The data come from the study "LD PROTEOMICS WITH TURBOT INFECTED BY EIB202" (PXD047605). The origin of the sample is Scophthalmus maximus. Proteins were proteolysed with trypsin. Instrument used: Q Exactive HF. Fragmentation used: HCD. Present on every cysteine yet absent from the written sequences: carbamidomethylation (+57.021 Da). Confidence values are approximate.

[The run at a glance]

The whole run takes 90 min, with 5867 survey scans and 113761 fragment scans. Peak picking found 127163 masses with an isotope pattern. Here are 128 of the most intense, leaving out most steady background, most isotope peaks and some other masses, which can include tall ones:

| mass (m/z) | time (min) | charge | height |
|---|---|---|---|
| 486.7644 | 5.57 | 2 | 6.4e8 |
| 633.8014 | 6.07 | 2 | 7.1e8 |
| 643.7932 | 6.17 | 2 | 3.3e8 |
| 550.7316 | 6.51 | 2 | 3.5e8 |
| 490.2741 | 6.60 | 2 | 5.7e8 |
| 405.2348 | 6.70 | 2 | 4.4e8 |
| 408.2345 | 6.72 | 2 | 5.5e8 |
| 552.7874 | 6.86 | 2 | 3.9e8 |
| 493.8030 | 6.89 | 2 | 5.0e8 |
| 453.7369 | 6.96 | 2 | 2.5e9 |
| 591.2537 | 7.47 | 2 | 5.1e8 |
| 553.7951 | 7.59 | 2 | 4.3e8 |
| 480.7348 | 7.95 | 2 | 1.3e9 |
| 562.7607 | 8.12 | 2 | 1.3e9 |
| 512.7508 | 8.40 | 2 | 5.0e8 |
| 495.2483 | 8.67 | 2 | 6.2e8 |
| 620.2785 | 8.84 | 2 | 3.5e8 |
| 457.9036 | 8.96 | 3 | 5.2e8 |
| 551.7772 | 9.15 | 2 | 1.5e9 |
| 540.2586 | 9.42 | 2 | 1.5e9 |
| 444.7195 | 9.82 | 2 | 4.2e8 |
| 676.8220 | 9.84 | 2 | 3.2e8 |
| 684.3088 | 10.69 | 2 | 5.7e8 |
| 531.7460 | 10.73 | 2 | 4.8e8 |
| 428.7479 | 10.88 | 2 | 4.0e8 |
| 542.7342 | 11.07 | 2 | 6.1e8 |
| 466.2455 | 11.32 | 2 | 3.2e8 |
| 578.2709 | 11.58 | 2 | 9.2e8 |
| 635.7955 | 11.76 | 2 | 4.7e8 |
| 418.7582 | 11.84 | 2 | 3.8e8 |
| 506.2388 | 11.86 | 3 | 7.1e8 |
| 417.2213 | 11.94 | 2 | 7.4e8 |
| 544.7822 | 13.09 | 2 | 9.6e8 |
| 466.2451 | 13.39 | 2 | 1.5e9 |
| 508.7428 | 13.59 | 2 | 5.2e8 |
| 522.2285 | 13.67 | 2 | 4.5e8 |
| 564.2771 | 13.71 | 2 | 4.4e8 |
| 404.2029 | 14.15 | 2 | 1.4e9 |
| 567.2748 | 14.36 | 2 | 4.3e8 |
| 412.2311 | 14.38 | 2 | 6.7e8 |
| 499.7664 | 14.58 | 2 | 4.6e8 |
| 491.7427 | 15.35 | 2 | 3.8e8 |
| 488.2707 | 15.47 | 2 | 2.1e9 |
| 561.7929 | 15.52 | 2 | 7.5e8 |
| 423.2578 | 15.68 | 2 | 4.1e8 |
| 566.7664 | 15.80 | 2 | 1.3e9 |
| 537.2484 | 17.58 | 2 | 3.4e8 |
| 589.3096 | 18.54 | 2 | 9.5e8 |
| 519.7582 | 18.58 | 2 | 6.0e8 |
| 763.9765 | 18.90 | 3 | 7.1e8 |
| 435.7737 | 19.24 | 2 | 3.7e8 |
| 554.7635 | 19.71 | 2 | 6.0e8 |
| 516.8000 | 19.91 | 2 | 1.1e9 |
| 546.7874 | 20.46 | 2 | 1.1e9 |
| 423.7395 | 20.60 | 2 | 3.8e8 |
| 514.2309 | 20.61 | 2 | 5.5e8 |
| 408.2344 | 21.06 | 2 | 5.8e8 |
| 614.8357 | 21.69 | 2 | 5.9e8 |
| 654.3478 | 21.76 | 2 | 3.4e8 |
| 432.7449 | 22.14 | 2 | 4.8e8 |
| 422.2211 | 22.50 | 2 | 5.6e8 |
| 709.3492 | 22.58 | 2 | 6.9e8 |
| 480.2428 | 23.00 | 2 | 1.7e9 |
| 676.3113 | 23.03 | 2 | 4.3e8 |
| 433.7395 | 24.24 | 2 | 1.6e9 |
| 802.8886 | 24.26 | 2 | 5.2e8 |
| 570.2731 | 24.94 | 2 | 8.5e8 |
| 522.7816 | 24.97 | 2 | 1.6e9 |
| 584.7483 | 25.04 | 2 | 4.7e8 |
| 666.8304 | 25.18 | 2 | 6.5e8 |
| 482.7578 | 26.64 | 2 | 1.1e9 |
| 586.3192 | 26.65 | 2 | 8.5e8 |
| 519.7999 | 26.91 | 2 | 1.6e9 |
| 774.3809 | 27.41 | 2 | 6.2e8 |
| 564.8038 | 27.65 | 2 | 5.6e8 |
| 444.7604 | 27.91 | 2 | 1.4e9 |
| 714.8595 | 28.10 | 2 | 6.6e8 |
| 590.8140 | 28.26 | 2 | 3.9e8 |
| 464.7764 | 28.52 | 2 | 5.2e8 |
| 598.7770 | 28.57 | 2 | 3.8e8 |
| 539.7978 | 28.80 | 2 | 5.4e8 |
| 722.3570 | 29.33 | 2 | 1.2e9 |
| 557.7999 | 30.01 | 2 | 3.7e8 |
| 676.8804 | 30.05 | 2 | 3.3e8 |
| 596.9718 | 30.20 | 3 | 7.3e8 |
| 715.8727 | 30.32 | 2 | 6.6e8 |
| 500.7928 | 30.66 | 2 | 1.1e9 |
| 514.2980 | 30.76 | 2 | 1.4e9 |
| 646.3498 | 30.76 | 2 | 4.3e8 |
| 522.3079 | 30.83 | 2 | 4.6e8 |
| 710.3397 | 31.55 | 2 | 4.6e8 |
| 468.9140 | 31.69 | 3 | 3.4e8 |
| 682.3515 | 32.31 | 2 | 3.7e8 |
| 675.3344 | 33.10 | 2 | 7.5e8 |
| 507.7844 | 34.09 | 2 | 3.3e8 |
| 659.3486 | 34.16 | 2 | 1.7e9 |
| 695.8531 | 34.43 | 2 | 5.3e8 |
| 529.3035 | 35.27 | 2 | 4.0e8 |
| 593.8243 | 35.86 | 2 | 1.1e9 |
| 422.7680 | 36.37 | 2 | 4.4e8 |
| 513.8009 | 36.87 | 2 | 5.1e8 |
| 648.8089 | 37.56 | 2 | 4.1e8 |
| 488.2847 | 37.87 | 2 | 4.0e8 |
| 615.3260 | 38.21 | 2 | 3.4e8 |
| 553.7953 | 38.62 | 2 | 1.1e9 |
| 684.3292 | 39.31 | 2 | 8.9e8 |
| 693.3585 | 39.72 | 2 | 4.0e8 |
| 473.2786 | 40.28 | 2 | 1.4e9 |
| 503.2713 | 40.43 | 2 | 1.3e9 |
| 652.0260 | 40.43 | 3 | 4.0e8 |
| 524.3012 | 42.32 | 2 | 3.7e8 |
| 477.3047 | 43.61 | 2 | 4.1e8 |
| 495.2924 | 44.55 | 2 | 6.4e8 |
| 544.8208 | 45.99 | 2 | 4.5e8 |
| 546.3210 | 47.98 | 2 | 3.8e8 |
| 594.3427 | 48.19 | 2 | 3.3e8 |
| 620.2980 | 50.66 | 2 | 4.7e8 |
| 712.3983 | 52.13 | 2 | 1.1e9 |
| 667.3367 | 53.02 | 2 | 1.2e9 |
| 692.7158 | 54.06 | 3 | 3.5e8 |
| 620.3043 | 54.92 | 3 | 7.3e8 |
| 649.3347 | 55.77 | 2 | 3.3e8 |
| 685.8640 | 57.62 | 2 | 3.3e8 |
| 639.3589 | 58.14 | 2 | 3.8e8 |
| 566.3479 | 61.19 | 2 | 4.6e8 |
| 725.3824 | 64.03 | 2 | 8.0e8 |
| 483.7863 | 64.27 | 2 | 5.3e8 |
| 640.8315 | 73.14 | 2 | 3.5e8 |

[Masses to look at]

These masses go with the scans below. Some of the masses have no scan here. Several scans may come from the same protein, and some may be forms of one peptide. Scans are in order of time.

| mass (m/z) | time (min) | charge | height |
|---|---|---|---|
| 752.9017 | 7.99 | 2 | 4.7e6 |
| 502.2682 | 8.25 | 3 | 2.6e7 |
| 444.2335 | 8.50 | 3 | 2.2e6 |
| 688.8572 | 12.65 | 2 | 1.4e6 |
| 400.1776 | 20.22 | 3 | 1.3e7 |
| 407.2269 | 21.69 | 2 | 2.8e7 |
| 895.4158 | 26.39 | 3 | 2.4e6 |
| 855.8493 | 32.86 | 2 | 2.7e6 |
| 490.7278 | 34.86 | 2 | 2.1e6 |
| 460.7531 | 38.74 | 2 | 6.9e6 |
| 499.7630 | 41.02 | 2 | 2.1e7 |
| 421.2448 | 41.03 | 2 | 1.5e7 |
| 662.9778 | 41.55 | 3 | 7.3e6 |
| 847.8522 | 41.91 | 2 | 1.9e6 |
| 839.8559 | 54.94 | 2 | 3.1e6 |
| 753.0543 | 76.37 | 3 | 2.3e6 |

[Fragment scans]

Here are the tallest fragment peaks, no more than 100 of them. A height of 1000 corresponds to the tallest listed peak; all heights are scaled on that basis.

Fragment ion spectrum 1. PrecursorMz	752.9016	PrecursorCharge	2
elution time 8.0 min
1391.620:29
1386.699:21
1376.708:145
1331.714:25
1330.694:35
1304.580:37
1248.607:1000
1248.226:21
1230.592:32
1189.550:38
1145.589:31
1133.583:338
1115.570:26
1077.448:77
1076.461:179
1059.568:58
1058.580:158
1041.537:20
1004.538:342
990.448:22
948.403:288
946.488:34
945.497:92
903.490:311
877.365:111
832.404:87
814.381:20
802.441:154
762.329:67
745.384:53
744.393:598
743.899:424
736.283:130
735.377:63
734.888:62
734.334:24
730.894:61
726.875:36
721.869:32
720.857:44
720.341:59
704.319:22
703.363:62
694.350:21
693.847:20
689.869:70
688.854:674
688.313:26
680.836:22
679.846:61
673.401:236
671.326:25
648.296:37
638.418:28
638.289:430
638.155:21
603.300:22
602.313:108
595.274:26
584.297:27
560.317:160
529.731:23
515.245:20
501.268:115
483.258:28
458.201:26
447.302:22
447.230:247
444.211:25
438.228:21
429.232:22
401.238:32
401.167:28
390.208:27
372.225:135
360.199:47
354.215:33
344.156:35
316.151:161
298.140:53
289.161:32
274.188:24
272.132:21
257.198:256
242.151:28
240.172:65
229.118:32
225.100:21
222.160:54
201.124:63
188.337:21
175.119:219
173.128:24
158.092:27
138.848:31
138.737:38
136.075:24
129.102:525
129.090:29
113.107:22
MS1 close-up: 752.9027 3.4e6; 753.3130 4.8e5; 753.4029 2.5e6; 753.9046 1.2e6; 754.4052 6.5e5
First choice: KKDETTELISANR - secure
Interpreted peaks: 1248.61 y11 | 688.85 y12^2+ | 744.39 p-NH3^2+ | 743.90 p-H2O^2+ | 1004.54 y9 | 1133.58 y10 | 903.49 y8 | 257.20 b2 | 447.23 y4 | 673.40 y6 | 175.12 y1 | 560.32 y5 | 1058.58 b9 | 802.44 y7 | 1376.71 y12 | 372.23 b3 | 501.27 b4 | 602.31 b5 | 945.50 b8 | 832.40 b7 | 240.17 b2-NH3 | 703.36 b6 | 679.85 y12-H2O^2+ | 360.20 y3 | 1330.69 b12 | 354.22 b3-H2O | 289.16 y2 | 1230.59 y11-H2O | 483.26 b4-H2O | 584.30 b5-H2O | 158.09 y1-NH3 | 1115.57 y10-H2O | 272.13 y2-NH3 | 1041.54 b9-NH3
Likely also present: ISDLQADNEESQR (2+, m/z 752.85): 201.12 b2 | 316.15 b3 | 390.21 y3 | 429.23 b4 | 648.30 y5 | 877.37 y7 | 948.40 y8 | 1076.46 y9 | 1189.55 y10 | 1304.58 y11

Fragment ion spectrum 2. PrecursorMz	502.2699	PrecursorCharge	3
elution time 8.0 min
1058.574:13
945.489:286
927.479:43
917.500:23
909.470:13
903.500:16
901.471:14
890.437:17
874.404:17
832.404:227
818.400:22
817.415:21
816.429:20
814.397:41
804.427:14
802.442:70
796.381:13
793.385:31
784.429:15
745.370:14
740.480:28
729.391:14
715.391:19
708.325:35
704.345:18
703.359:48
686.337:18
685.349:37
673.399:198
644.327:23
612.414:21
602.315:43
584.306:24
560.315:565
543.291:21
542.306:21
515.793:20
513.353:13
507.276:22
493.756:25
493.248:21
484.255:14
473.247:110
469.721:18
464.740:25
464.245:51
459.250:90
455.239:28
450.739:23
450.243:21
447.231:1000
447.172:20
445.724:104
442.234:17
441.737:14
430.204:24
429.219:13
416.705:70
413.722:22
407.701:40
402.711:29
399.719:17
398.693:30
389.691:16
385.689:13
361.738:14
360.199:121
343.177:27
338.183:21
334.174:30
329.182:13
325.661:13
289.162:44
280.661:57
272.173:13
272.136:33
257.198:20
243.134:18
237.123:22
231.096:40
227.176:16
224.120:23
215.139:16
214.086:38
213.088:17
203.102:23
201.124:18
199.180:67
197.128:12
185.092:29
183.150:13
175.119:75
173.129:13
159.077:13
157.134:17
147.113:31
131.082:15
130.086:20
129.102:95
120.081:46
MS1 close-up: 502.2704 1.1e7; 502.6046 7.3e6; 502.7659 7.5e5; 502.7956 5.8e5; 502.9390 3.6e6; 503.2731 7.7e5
The same neutral mass as scan 1, at another charge and at about the same time. Shared peaks include that scan's b9, y1, y2, y3, y4, y5, y6 and y7.
First choice: KKDETTELISANR - secure
Interpreted peaks: 447.23 y4 | 560.32 y5 | 945.49 b8 | 832.40 b7 | 673.40 y6 | 360.20 y3 | 473.25 b8^2+ | 129.10 b2^2+ | 175.12 y1 | 416.71 b7^2+ | 802.44 y7 | 199.18 int(LI-CO) | 280.66 y5^2+ | 464.25 b8-H2O^2+ | 703.36 b6 | 289.16 y2 | 927.48 b8-H2O | 602.32 b5 | 814.40 b7-H2O | 231.10 int(ET) | 407.70 b7-H2O^2+ | 685.35 b6-H2O | 272.14 y2-NH3 | 185.09 int(TT-H2O) | 464.74 b8-NH3^2+ | 430.20 y4-NH3 | 584.31 b5-H2O | 203.10 int(TT) | 917.50 a8 | 224.12 y4^2+ | 542.31 y5-H2O | 543.29 y5-NH3 | 447.17 int(DETT) | 257.20 b2 | 201.12 int(IS) | 243.13 int(EL) | 686.34 b6-NH3 | 213.09 int(ET-H2O) | 227.18 int(LI) | 215.14 int(EL-CO) | 784.43 y7-H2O | 131.08 int(SA-CO) | 429.22 y4-H2O | 159.08 int(SA) | 173.13 int(IS-CO) | 1058.57 b9

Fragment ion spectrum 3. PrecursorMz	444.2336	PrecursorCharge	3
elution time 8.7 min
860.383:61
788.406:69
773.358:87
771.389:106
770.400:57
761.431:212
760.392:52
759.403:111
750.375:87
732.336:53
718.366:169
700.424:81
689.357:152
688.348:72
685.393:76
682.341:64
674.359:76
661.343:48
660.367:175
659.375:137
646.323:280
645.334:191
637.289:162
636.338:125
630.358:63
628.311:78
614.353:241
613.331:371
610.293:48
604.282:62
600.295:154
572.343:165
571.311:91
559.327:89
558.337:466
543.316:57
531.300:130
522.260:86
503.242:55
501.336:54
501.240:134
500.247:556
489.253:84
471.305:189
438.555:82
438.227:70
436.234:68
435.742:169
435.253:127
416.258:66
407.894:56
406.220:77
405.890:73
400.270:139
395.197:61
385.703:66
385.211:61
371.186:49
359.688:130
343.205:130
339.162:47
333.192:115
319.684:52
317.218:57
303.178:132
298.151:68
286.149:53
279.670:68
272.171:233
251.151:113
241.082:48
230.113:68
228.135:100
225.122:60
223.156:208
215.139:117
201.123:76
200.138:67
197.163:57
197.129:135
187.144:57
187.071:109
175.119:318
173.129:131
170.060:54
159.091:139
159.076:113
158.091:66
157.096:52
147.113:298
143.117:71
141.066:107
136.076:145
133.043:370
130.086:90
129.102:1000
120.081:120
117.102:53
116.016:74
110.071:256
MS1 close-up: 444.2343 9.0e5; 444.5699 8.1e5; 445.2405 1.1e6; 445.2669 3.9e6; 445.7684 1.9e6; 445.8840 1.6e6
First choice: DRLDICSAKPR - secure
Interpreted peaks: 500.25 b4 | 558.34 y5 | 613.33 b5 | 133.04 immonium C(cam) | 175.12 y1 | 272.17 y2 | 471.31 y4 | 718.37 y6 | 400.27 y3 | 359.69 y6^2+ | 773.36 b6 | 438.56 p-NH3^3+ | 405.89 y10^3+ | 438.23 p-H2O^3+ | 279.67 y5^2+ | 158.09 y1-NH3 | 860.38 b7

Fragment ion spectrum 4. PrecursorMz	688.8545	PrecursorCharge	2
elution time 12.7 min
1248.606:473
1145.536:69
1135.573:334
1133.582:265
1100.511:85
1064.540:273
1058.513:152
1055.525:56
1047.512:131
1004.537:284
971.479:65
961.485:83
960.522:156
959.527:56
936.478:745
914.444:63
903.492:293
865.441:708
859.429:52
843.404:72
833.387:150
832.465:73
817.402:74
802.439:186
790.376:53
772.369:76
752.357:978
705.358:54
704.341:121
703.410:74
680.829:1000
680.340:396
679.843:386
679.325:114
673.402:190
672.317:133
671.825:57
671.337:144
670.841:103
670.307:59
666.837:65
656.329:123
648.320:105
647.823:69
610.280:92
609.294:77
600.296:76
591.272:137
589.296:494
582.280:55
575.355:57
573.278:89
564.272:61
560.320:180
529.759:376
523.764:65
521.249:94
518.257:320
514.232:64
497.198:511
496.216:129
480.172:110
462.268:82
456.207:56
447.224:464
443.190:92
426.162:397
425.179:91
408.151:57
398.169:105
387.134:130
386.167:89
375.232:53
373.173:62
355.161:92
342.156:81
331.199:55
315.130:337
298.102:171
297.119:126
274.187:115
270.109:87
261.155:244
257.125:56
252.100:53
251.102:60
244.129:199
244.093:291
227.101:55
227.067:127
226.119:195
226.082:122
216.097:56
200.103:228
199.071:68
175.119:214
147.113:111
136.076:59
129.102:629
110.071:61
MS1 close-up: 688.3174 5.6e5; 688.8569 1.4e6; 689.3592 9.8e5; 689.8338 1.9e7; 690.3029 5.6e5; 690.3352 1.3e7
Relative to scan 2, this peptide measures about 128.09 Da lighter. Shared peaks include scan 2's y1, y4, y5, y6 and y7. Moved by the same mass: scan 2's b8 to 817.40 (b7 here).
First choice: KDETTELISANR - secure
Interpreted peaks: 1248.61 y11 | 447.22 y4 | 680.34 p-NH3^2+ | 679.84 p-H2O^2+ | 903.49 y8 | 1004.54 y9 | 1133.58 y10 | 175.12 y1 | 244.13 b2 | 226.12 b2-H2O | 673.40 y6 | 802.44 y7 | 560.32 y5 | 355.16 b3-H2O | 817.40 b7 | 373.17 b3 | 456.21 b4-H2O | 227.10 b2-NH3
Likely also present: QDAQALYAAGENK (2+, m/z 689.83): 147.11 y1 | 244.09 b2 | 261.16 y2 | 315.13 b3 | 443.19 b4 | 518.26 y5 | 589.30 y6 | 752.36 y7 | 790.38 b7 | 865.44 y8 | 936.48 y9 | 1064.54 y10 | 1135.57 y11

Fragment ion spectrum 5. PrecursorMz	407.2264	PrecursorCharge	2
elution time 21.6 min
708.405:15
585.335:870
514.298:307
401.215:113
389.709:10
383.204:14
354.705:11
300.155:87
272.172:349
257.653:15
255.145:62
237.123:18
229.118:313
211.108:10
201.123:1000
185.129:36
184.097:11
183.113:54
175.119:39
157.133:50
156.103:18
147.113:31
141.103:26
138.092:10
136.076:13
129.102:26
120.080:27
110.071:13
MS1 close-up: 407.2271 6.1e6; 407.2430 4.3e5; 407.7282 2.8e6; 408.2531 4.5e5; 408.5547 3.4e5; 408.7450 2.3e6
First choice: DLALEPR - probable
Interpreted peaks: 201.12 a2 | 585.34 y5 | 272.17 y2 | 229.12 b2 | 514.30 y4 | 401.22 y3 | 300.16 b3 | 255.15 y2-NH3 | 157.13 int(LA-CO) | 175.12 y1 | 185.13 int(LA) | 257.65 y4^2+ | 383.20 y3-H2O | 211.11 b2-H2O

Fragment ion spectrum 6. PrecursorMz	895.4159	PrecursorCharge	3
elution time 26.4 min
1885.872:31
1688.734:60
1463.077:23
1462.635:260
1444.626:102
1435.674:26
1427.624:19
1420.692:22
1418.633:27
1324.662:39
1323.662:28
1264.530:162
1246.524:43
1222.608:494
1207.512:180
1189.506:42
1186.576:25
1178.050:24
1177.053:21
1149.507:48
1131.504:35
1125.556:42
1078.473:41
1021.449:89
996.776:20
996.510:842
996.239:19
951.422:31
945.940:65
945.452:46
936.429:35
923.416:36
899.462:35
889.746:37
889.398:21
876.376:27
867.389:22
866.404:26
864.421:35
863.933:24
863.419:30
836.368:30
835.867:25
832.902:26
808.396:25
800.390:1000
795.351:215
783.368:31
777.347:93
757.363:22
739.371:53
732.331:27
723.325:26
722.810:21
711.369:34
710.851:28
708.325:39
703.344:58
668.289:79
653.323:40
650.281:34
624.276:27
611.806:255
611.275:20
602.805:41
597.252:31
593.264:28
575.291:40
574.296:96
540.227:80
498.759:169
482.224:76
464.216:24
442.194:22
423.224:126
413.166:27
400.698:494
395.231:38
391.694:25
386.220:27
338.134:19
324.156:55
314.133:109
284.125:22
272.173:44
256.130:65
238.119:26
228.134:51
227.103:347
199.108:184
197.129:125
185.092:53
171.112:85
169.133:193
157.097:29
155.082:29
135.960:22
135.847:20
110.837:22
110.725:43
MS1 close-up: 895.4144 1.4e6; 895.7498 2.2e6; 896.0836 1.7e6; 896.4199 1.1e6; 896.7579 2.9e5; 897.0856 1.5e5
First choice: SPEPEGPTPEGEGPTPEPVPESTNPR - secure
Interpreted peaks: 800.39 y7 | 996.51 y9 | 1222.61 y11 | 400.70 y7^2+ | 227.10 int(PE) | 1462.64 b15 | 611.81 y11^2+ | 795.35 b8 | 169.13 int(PV-CO) | 199.11 int(PT) | 1207.51 b12 | 498.76 y9^2+ | 1264.53 b13 | 423.22 int(PEPV) | 197.13 int(PV) | 314.13 b3 | 1444.63 b15-H2O | 574.30 y5 | 777.35 b8-H2O | 1021.45 b10 | 171.11 int(PT-CO) | 540.23 b5 | 482.22 int(PEGPT) | 256.13 int(GPT) | 1688.73 b17 | 703.34 y6 | 324.16 int(PEP) | 739.37 y14^2+ | 185.09 b2 | 945.45 y18^2+ | 272.17 y2 | 1246.52 b13-H2O | 1189.51 b12-H2O | 1125.56 y10 | 602.81 y11-H2O^2+ | 1078.47 b11 | 653.32 y12-H2O^2+ | 1324.66 y12 isotope | 889.75 p-NH3^3+ | 899.46 y8 | 936.43 y18-H2O^2+ | 597.25 b6 | 783.37 y7-NH3 | 155.08 int(GP) | 157.10 a2 | 710.85 y13^2+ | 1323.66 y12 | 386.22 y3 | 413.17 int(EPEG) | 238.12 int(GPT-H2O) | 866.40 y25^3+ | 391.69 y7-H2O^2+ | 1420.69 y13 | 284.13 int(PEG) | 889.40 p-H2O^3+ | 1177.05 y23-H2O^2+

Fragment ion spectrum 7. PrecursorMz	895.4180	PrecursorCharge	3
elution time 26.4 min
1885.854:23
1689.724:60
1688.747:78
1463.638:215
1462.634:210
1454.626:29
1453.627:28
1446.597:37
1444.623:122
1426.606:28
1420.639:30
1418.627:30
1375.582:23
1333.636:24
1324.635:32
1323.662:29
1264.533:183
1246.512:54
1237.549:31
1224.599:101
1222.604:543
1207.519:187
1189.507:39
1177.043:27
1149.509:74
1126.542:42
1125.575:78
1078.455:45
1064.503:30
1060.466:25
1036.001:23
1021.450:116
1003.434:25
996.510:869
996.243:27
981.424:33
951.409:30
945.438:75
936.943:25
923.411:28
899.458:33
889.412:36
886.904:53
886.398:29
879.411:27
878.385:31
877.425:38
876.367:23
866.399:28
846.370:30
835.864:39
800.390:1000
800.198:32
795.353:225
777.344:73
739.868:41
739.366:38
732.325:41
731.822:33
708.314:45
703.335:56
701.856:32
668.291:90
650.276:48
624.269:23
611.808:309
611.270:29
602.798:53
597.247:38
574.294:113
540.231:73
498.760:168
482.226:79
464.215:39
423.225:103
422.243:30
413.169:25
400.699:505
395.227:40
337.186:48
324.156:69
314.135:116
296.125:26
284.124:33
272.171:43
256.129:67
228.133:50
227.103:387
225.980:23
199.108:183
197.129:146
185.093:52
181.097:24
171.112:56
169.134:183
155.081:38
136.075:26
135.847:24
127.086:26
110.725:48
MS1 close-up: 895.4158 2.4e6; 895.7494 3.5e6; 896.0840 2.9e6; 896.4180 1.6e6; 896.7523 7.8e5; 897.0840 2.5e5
Same precursor as scan 6 and at about the same time. Recurring here: scan 6's y8, y9, y9^2+, y11, y11^2+, y12, y14^2+ and y18^2+.
First choice: SPEPEGPTPEGEGPTPEPVPESTNPR - secure
Interpreted peaks: 800.39 y7 | 996.51 y9 | 1222.60 y11 | 400.70 y7^2+ | 227.10 int(PE) | 611.81 y11^2+ | 795.35 b8 | 1463.64 b15 isotope | 1462.63 b15 | 1207.52 b12 | 199.11 int(PT) | 169.13 int(PV-CO) | 1264.53 b13 | 498.76 y9^2+ | 197.13 int(PV) | 1444.62 b15-H2O | 314.14 b3 | 1021.45 b10 | 574.29 y5 | 423.23 int(PEPV) | 482.23 int(PEGPT) | 1688.75 b17 | 945.44 y18^2+ | 540.23 b5 | 777.34 b8-H2O | 324.16 int(PEP) | 256.13 int(GPT) | 703.34 y6 | 171.11 int(PT-CO) | 1246.51 b13-H2O | 602.80 y11-H2O^2+ | 185.09 b2 | 272.17 y2 | 739.87 y14^2+ isotope | 1189.51 b12-H2O | 597.25 b6 | 155.08 int(GP) | 739.37 y14^2+ | 889.41 p-H2O^3+ | 284.12 int(PEG) | 899.46 y8 | 701.86 y13-H2O^2+ | 1064.50 y21-NH3^2+ | 611.27 int(PTPEGE) | 1323.66 y12 | 1177.04 y23-H2O^2+ | 127.09 int(GP-CO) | 296.13 b3-H2O | 1003.43 b10-H2O | 413.17 int(EPEG) | 1060.47 b11-H2O | 936.94 y18-NH3^2+ | 181.10 int(PT-H2O)

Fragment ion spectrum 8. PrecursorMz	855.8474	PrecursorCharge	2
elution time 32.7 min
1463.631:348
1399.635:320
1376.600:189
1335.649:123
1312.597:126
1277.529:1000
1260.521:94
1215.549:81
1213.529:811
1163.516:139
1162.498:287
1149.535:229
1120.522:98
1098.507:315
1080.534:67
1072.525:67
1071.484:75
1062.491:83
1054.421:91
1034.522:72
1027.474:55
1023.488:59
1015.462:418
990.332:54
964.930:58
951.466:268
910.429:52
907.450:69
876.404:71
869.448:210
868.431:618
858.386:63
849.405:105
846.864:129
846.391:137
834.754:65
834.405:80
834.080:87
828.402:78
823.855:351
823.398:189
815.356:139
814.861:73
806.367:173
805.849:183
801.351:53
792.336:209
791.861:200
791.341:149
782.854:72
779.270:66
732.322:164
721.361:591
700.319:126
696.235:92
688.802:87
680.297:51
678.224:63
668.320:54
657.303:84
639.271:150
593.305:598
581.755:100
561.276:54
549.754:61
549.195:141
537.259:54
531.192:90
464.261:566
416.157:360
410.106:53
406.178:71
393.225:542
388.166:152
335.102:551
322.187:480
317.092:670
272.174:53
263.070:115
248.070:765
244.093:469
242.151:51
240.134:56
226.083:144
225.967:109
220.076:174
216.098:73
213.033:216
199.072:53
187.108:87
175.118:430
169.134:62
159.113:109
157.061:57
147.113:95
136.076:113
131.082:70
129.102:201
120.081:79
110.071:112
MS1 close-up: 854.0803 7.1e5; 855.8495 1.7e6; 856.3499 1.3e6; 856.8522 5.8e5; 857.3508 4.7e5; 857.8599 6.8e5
First choice: SCSVDM[+15.9949]M[+15.9949]FQEAAFR - secure
Interpreted peaks: 1277.53 y10 | 1213.53 y10-CH4SO | 248.07 b2 | 317.09 b3-H2O | 868.43 y7 | 593.31 y5 | 721.36 y6 | 464.26 y4 | 335.10 b3 | 393.23 y3 | 322.19 y2 | 175.12 y1 | 1015.46 y8 | 416.16 b4-H2O | 823.86 p-CH4SO^2+ | 1463.63 y12 | 1399.64 y12-CH4SO | 1098.51 y9-CH4SO | 1162.50 y9 | 951.47 y8-CH4SO | 1376.60 y11 | 220.08 a2 | 732.32 y12^2+ | 639.27 y10^2+ | 549.20 b5 | 700.32 y12-CH4SO^2+ | 1312.60 y11-CH4SO | 263.07 int(DM[+15.9949]) | 159.11 int(SV-CO) | 581.76 y9^2+ | 696.24 b6 | 531.19 b5-H2O | 187.11 int(SV) | 688.80 y11^2+ | 120.08 immonium F | 779.27 b7-CH4SO | 678.22 b6-H2O | 549.75 y9-CH4SO^2+ | 990.33 b8 | 410.11 int(DM[+15.9949]M[+15.9949]) | 680.30 y11-NH3^2+

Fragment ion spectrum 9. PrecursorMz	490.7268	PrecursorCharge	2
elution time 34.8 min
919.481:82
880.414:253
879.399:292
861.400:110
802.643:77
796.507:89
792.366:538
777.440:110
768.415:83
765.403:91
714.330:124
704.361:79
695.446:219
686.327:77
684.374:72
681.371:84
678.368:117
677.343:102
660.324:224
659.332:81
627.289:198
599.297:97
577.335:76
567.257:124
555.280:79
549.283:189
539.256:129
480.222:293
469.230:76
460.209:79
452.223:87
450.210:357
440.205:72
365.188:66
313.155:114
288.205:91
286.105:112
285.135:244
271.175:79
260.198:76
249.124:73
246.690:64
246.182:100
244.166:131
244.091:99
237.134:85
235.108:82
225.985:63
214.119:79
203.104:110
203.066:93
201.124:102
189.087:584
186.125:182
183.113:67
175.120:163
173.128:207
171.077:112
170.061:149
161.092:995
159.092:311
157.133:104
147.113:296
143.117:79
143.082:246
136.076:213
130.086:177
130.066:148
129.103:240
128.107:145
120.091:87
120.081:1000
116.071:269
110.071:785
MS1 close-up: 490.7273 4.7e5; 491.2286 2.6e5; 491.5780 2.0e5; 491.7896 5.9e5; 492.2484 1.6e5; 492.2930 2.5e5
First choice: TSDQVHFF - secure
Interpreted peaks: 120.08 immonium F | 161.09 a2 | 110.07 immonium H | 189.09 b2 | 792.37 y6 | 450.21 y3 | 480.22 int(DQVH) | 879.40 y7 | 285.14 int(HF) | 660.32 y5-NH3 | 549.28 y4 | 313.16 y2 | 286.11 b3-H2O | 171.08 b2-H2O | 861.40 y7-H2O | 677.34 y5 | 244.09 int(DQ) | 203.07 int(SD) | 237.13 int(VH) | 440.21 y7^2+

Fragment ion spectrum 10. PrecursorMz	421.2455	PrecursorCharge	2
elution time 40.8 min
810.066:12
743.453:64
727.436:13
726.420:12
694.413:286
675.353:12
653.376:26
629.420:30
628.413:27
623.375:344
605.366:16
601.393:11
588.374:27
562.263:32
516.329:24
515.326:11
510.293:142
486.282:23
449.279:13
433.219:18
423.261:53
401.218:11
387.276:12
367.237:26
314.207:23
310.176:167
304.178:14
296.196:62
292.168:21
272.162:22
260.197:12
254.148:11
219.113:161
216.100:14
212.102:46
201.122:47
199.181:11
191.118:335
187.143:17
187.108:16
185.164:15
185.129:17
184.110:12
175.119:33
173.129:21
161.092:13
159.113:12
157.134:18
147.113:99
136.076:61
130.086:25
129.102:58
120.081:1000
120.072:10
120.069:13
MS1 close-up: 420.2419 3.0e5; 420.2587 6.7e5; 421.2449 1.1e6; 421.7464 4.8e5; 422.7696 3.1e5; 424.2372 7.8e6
First choice: FALSLYK - secure
Interpreted peaks: 120.08 immonium F | 623.38 y5 | 191.12 a2 | 694.41 y6 | 310.18 y2 | 219.11 b2 | 510.29 y4 | 147.11 y1 | 296.20 int(LSL-H2O) | 136.08 immonium Y | 129.10 y1-H2O | 423.26 y3 | 201.12 int(LS) | 130.09 y1-NH3 | 314.21 int(LSL) | 272.16 int(ALS) | 173.13 int(LS-CO) | 292.17 y2-H2O | 157.13 int(AL-CO) | 185.13 int(AL) | 605.37 y5-H2O | 401.22 b4-H2O | 254.15 int(ALS-H2O)

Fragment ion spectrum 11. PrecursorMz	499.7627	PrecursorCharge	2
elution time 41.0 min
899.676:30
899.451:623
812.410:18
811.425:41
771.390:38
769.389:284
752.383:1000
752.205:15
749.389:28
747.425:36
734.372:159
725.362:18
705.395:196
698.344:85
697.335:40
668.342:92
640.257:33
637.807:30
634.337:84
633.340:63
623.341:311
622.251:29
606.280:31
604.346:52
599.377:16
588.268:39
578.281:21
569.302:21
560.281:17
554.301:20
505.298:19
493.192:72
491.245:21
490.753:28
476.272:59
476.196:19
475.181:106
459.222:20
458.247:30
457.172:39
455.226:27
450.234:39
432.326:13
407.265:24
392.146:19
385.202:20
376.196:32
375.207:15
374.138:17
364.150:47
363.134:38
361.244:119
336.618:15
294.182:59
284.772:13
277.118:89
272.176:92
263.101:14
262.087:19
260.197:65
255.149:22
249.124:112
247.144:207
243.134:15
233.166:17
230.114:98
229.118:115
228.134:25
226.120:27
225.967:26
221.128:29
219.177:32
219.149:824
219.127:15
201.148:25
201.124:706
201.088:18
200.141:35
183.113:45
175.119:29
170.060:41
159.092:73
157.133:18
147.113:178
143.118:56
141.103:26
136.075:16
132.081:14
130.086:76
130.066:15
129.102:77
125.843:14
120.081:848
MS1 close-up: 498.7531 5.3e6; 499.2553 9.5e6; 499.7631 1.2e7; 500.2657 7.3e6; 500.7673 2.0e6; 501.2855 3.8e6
First choice: VFEFDTIK - secure
Interpreted peaks: 752.38 y6 | 120.08 immonium F | 219.15 a2 | 899.45 y7 | 623.34 y5 | 247.14 b2 | 147.11 y1 | 734.37 y6-H2O | 361.24 y3 | 249.12 int(FE-CO) | 277.12 int(FE) | 129.10 y1-H2O | 130.09 y1-NH3 | 493.19 int(EFDT) | 260.20 y2 | 476.27 y4 | 364.15 int(FDT) | 450.23 y7^2+ | 491.25 p-NH3^2+ | 392.15 int(EFD) | 374.14 int(EFD-H2O) | 263.10 int(FD)

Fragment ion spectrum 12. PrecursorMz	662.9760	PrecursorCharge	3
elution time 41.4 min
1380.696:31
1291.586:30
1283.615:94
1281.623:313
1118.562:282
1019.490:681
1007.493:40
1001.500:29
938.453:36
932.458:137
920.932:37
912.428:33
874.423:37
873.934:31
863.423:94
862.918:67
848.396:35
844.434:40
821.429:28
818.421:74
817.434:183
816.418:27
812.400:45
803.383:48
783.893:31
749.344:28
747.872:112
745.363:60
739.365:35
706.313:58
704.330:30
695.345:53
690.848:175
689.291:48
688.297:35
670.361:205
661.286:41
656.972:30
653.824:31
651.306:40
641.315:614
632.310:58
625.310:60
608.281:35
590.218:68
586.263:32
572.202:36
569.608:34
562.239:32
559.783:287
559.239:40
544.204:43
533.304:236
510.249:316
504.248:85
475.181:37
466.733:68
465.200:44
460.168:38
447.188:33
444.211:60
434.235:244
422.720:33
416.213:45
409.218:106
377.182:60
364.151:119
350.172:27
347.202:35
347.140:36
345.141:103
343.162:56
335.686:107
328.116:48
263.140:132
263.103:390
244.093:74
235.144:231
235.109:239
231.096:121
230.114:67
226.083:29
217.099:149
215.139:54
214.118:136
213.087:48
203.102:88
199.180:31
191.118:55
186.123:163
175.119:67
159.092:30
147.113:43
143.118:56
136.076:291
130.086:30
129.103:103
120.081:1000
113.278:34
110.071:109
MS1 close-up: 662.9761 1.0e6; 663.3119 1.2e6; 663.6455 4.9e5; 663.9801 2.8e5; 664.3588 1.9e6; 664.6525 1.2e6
First choice: FDTENVYVSDFHVSATR - secure
Interpreted peaks: 120.08 immonium F | 1019.49 y9 | 641.32 y11^2+ | 263.10 b2 | 510.25 y9^2+ | 1281.62 y11 | 136.08 immonium Y | 559.78 y10^2+ | 1118.56 y10 | 434.24 y4 | 235.11 a2 | 533.30 y5 | 235.14 int(VY-CO) | 670.36 y6 | 817.43 y7 | 690.85 y12^2+ | 186.12 int(NV-CO) | 932.46 y8 | 214.12 int(NV) | 263.14 int(VY) | 231.10 int(TE) | 364.15 b3 | 747.87 y13^2+ | 110.07 immonium H | 335.69 y6^2+ | 409.22 y7^2+ | 345.14 int(TEN) | 863.42 y15^2+ isotope | 203.10 int(TE-CO) | 244.09 int(EN) | 466.73 y8^2+ | 175.12 y1 | 862.92 y15^2+ | 444.21 int(TENV) | 377.18 int(NVY) | 706.31 b6 | 632.31 y11-H2O^2+ | 343.16 int(ENV) | 803.38 y14-H2O^2+ | 213.09 int(TE-H2O) | 812.40 y14^2+ | 465.20 int(YVSD) | 460.17 int(DTEN) | 475.18 b4-H2O | 347.20 y3 | 739.37 y13-NH3^2+ | 688.30 b6-H2O | 1380.70 y12 | 656.97 p-H2O^3+ | 226.08 int(EN-H2O) | 350.17 int(YVS)

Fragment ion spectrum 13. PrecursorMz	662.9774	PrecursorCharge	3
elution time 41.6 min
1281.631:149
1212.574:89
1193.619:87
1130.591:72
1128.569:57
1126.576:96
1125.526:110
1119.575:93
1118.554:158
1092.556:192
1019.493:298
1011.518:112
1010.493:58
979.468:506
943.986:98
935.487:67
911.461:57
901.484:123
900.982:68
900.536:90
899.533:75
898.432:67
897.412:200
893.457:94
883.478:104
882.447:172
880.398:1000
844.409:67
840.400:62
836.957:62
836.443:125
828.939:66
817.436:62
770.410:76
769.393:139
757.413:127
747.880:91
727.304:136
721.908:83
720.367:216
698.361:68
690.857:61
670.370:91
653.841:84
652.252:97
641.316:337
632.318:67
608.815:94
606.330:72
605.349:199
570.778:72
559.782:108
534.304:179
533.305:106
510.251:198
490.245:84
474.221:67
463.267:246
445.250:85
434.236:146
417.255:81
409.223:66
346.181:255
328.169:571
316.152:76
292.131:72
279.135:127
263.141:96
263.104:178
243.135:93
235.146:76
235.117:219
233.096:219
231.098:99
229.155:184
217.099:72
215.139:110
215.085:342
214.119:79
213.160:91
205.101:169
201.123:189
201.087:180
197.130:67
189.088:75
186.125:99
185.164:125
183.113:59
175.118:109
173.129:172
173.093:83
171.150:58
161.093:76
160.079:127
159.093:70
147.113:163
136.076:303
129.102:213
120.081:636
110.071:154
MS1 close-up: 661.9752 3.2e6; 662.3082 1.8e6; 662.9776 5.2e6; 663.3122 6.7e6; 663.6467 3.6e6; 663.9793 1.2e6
Same precursor as scan 12 and at about the same time. Shared peaks include that scan's y9, y9^2+, y10, y10^2+, y11, y11^2+, y12^2+ and y13^2+.
First choice: FDTENVYVSDFHVSATR - secure
Interpreted peaks: 120.08 immonium F | 641.32 y11^2+ | 136.08 immonium Y | 1019.49 y9 | 510.25 y9^2+ | 263.10 b2 | 1118.55 y10 | 110.07 immonium H | 1281.63 y11 | 434.24 y4 | 175.12 y1 | 559.78 y10^2+ | 533.31 y5 | 747.88 y13^2+ | 670.37 y6 | 632.32 y11-H2O^2+ | 409.22 y7^2+ | 817.44 y7 | 690.86 y12^2+

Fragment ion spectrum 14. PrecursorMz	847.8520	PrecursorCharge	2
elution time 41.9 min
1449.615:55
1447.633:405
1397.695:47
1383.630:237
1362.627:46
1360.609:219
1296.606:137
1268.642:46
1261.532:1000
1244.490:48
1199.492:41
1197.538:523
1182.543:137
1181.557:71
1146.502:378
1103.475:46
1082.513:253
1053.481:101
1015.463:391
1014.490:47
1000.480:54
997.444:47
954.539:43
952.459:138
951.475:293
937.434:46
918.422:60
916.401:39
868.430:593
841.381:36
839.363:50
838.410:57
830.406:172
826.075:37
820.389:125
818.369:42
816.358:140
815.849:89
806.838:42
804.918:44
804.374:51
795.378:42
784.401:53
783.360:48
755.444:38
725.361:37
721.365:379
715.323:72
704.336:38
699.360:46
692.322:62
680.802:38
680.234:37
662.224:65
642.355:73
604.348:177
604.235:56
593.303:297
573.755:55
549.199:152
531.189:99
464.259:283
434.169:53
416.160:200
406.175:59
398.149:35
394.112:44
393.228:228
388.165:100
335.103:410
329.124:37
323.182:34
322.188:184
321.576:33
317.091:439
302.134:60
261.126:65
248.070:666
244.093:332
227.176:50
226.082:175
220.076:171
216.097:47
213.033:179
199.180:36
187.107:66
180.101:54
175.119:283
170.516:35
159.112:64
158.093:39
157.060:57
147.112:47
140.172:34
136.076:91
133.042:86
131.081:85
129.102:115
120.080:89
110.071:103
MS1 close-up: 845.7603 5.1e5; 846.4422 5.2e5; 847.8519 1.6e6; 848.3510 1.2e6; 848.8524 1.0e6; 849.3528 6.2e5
Relative to scan 8, the neutral mass is about 15.99 Da lighter. The peaks in common include scan 8's y1, y2, y3, y4, y5, y6, y7 and y8. Shifted by that mass, divided by the ion's charge: that scan's b6 to 680.23, y9 to 1146.50, y9^2+ to 573.76, y10 to 1261.53, y11 to 1360.61.
First choice: SCSVDMM[+15.9949]FQEAAFR - secure
Interpreted peaks: 1261.53 y10 | 248.07 b2 | 868.43 y7 | 1197.54 y10-CH4SO | 317.09 b3-H2O | 335.10 b3 | 1447.63 y12 | 1015.46 y8 | 721.37 y6 | 1146.50 y9 | 593.30 y5 | 175.12 y1 | 464.26 y4 | 1082.51 y9-CH4SO | 1383.63 y12-CH4SO | 393.23 y3 | 1360.61 y11 | 416.16 b4-H2O | 322.19 y2 | 220.08 a2 | 549.20 b5 | 816.36 p-CH4SO^2+ isotope | 1296.61 y11-CH4SO | 531.19 b5-H2O | 815.85 p-CH4SO^2+ | 120.08 immonium F | 133.04 immonium C(cam) | 715.32 y12-H2O^2+ | 187.11 int(SV) | 662.22 b6-H2O | 159.11 int(SV-CO) | 302.13 int(SVD) | 406.18 a4 | 573.76 y9^2+ | 434.17 b4 | 1244.49 y10-NH3 | 997.44 y8-H2O | 394.11 int(DMM[+15.9949]) | 158.09 y1-NH3 | 680.80 y11^2+ | 704.34 y6-NH3 | 680.23 b6

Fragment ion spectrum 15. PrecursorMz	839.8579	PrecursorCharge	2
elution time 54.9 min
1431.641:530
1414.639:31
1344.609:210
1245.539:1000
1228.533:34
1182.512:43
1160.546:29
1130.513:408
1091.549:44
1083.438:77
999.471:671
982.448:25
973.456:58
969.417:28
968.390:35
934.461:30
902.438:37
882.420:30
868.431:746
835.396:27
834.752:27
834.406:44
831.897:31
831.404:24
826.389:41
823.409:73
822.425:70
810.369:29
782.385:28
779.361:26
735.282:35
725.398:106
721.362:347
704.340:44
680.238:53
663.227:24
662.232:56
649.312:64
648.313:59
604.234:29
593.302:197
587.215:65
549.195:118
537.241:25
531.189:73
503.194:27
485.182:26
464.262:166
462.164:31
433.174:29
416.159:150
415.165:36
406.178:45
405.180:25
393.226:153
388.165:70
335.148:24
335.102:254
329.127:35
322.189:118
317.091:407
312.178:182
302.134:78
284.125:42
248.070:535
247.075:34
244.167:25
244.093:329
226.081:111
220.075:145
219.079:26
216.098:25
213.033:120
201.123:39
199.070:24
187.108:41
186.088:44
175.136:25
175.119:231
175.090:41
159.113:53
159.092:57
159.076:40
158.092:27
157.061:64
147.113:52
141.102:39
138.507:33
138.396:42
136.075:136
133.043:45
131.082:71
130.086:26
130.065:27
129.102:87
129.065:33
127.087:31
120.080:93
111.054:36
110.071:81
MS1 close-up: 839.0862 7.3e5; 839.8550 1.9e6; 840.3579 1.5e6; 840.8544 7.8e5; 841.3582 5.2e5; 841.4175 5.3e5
Against scan 14, the neutral mass is about 15.99 Da lighter. The peaks in common include scan 14's b6, y1, y2, y3, y4, y5, y6 and y7. Shifted by that mass: that scan's y8 to 999.47, y9 to 1130.51, y10 to 1245.54, y11 to 1344.61, y12 to 1431.64.
First choice: SCSVDMMFQEAAFR - secure
Interpreted peaks: 1245.54 y10 | 868.43 y7 | 999.47 y8 | 248.07 b2 | 1431.64 y12 | 1130.51 y9 | 317.09 b3-H2O | 721.36 y6 | 335.10 b3 | 175.12 y1 | 1344.61 y11 | 593.30 y5 | 464.26 y4 | 393.23 y3 | 416.16 b4-H2O | 220.08 a2 | 322.19 y2 | 549.20 b5 | 120.08 immonium F | 302.13 int(SVD) | 531.19 b5-H2O | 662.23 b6-H2O | 680.24 b6 | 159.11 int(SV-CO) | 133.04 immonium C(cam) | 704.34 y6-NH3 | 284.13 int(SVD-H2O) | 187.11 int(SV) | 247.08 int(DM) | 462.16 int(CSVD) | 433.17 int(SVDM) | 158.09 y1-NH3 | 219.08 int(DM-CO) | 982.45 y8-NH3

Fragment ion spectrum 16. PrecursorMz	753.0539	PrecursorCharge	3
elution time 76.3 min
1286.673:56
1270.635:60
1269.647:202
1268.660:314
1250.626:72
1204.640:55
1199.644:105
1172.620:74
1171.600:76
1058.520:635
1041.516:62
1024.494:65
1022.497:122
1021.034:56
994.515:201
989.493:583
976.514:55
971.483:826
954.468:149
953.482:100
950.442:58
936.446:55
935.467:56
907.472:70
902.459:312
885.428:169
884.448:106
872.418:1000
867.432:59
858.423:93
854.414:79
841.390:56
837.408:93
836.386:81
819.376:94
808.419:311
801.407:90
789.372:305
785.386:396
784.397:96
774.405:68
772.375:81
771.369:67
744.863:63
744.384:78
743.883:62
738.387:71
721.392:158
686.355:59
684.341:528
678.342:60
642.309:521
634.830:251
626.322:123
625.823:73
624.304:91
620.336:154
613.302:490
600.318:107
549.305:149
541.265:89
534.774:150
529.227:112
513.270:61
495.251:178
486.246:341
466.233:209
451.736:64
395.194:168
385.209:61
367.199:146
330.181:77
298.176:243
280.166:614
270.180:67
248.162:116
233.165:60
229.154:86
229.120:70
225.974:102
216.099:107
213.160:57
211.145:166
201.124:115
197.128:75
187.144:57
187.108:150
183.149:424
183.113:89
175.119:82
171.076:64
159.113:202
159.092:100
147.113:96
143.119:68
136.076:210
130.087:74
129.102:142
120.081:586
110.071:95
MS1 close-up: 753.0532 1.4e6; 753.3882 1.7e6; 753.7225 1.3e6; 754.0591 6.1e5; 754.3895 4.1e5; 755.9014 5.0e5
First choice: TPESNIFLSPISVSTAFAM[+15.9949]TK - secure
Interpreted peaks: 872.42 y8 | 971.48 y9 | 1058.52 y10 | 280.17 int(LSP-H2O) | 120.08 immonium F | 989.49 b9 | 684.34 y6 | 642.31 b6 | 613.30 y5 | 183.15 int(PI-CO) | 785.39 y7 | 486.25 y9^2+ | 1268.66 y12 | 902.46 b8 | 808.42 y15^2+ | 789.37 b7 | 634.83 y12^2+ | 298.18 int(LSP) | 466.23 y4 | 1269.65 b12-NH3 | 159.11 int(SV-CO) | 994.52 y10-CH4SO | 885.43 b8-NH3 | 395.19 y3 | 211.15 int(PI) | 721.39 y7-CH4SO | 620.34 y6-CH4SO | 187.11 int(SV) | 549.31 y5-CH4SO | 954.47 y9-NH3 | 129.10 y1-H2O | 626.32 y12-NH3^2+ | 248.16 y2 | 201.12 int(LS) | 529.23 b5 | 884.45 b8-H2O | 1199.64 b11 | 953.48 y9-H2O | 147.11 y1 | 624.30 b6-H2O | 183.11 int(LS-H2O) | 541.27 int(PESNI) | 854.41 y8-H2O | 1171.60 y11 | 130.09 y1-NH3 | 625.82 y12-H2O^2+ | 1250.63 y12-H2O | 771.37 b7-H2O | 385.21 int(SPIS) | 678.34 y13^2+ | 1021.03 y19-H2O^2+ | 1286.67 b12

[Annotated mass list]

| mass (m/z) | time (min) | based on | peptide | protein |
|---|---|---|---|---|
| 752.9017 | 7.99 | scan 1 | KKDETTELISANR | serpinc1 |
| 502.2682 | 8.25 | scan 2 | KKDETTELISANR | serpinc1 |
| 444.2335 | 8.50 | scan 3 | DRLDICSAKPR | serpinc1 |
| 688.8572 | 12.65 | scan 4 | KDETTELISANR | serpinc1 |
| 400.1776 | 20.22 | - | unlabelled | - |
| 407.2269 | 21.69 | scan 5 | DLALEPR | serpinc1 |
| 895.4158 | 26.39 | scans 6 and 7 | SPEPEGPTPEGEGPTPEPVPESTNPR | serpinc1 |
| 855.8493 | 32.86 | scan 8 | SCSVDM[+15.9949]M[+15.9949]FQEAAFR | serpinc1 |
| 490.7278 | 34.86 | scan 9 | TSDQVHFF | serpinc1 |
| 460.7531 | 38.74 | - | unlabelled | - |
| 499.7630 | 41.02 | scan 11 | VFEFDTIK | serpinc1 |
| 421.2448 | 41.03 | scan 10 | FALSLYK | serpinc1 |
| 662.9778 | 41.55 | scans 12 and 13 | FDTENVYVSDFHVSATR | serpinc1 |
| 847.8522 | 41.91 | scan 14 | SCSVDMM[+15.9949]FQEAAFR | serpinc1 |
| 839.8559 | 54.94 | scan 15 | SCSVDMMFQEAAFR | serpinc1 |
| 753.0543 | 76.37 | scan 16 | TPESNIFLSPISVSTAFAM[+15.9949]TK | serpinc1 |

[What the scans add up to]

- Scans 1, 2, 3, 4, 5, 6, 7, 8, 9, 10, 11, 12, 13, 14, 15 and 16: 11 peptides of Antithrombin-III (serpinc1, A0A8D3AWG5). These scans cover residues 33-50, 55-80, 91-97, 104-124, 138-145, 148-155, 166-178 and 262-292 of its 466 residues.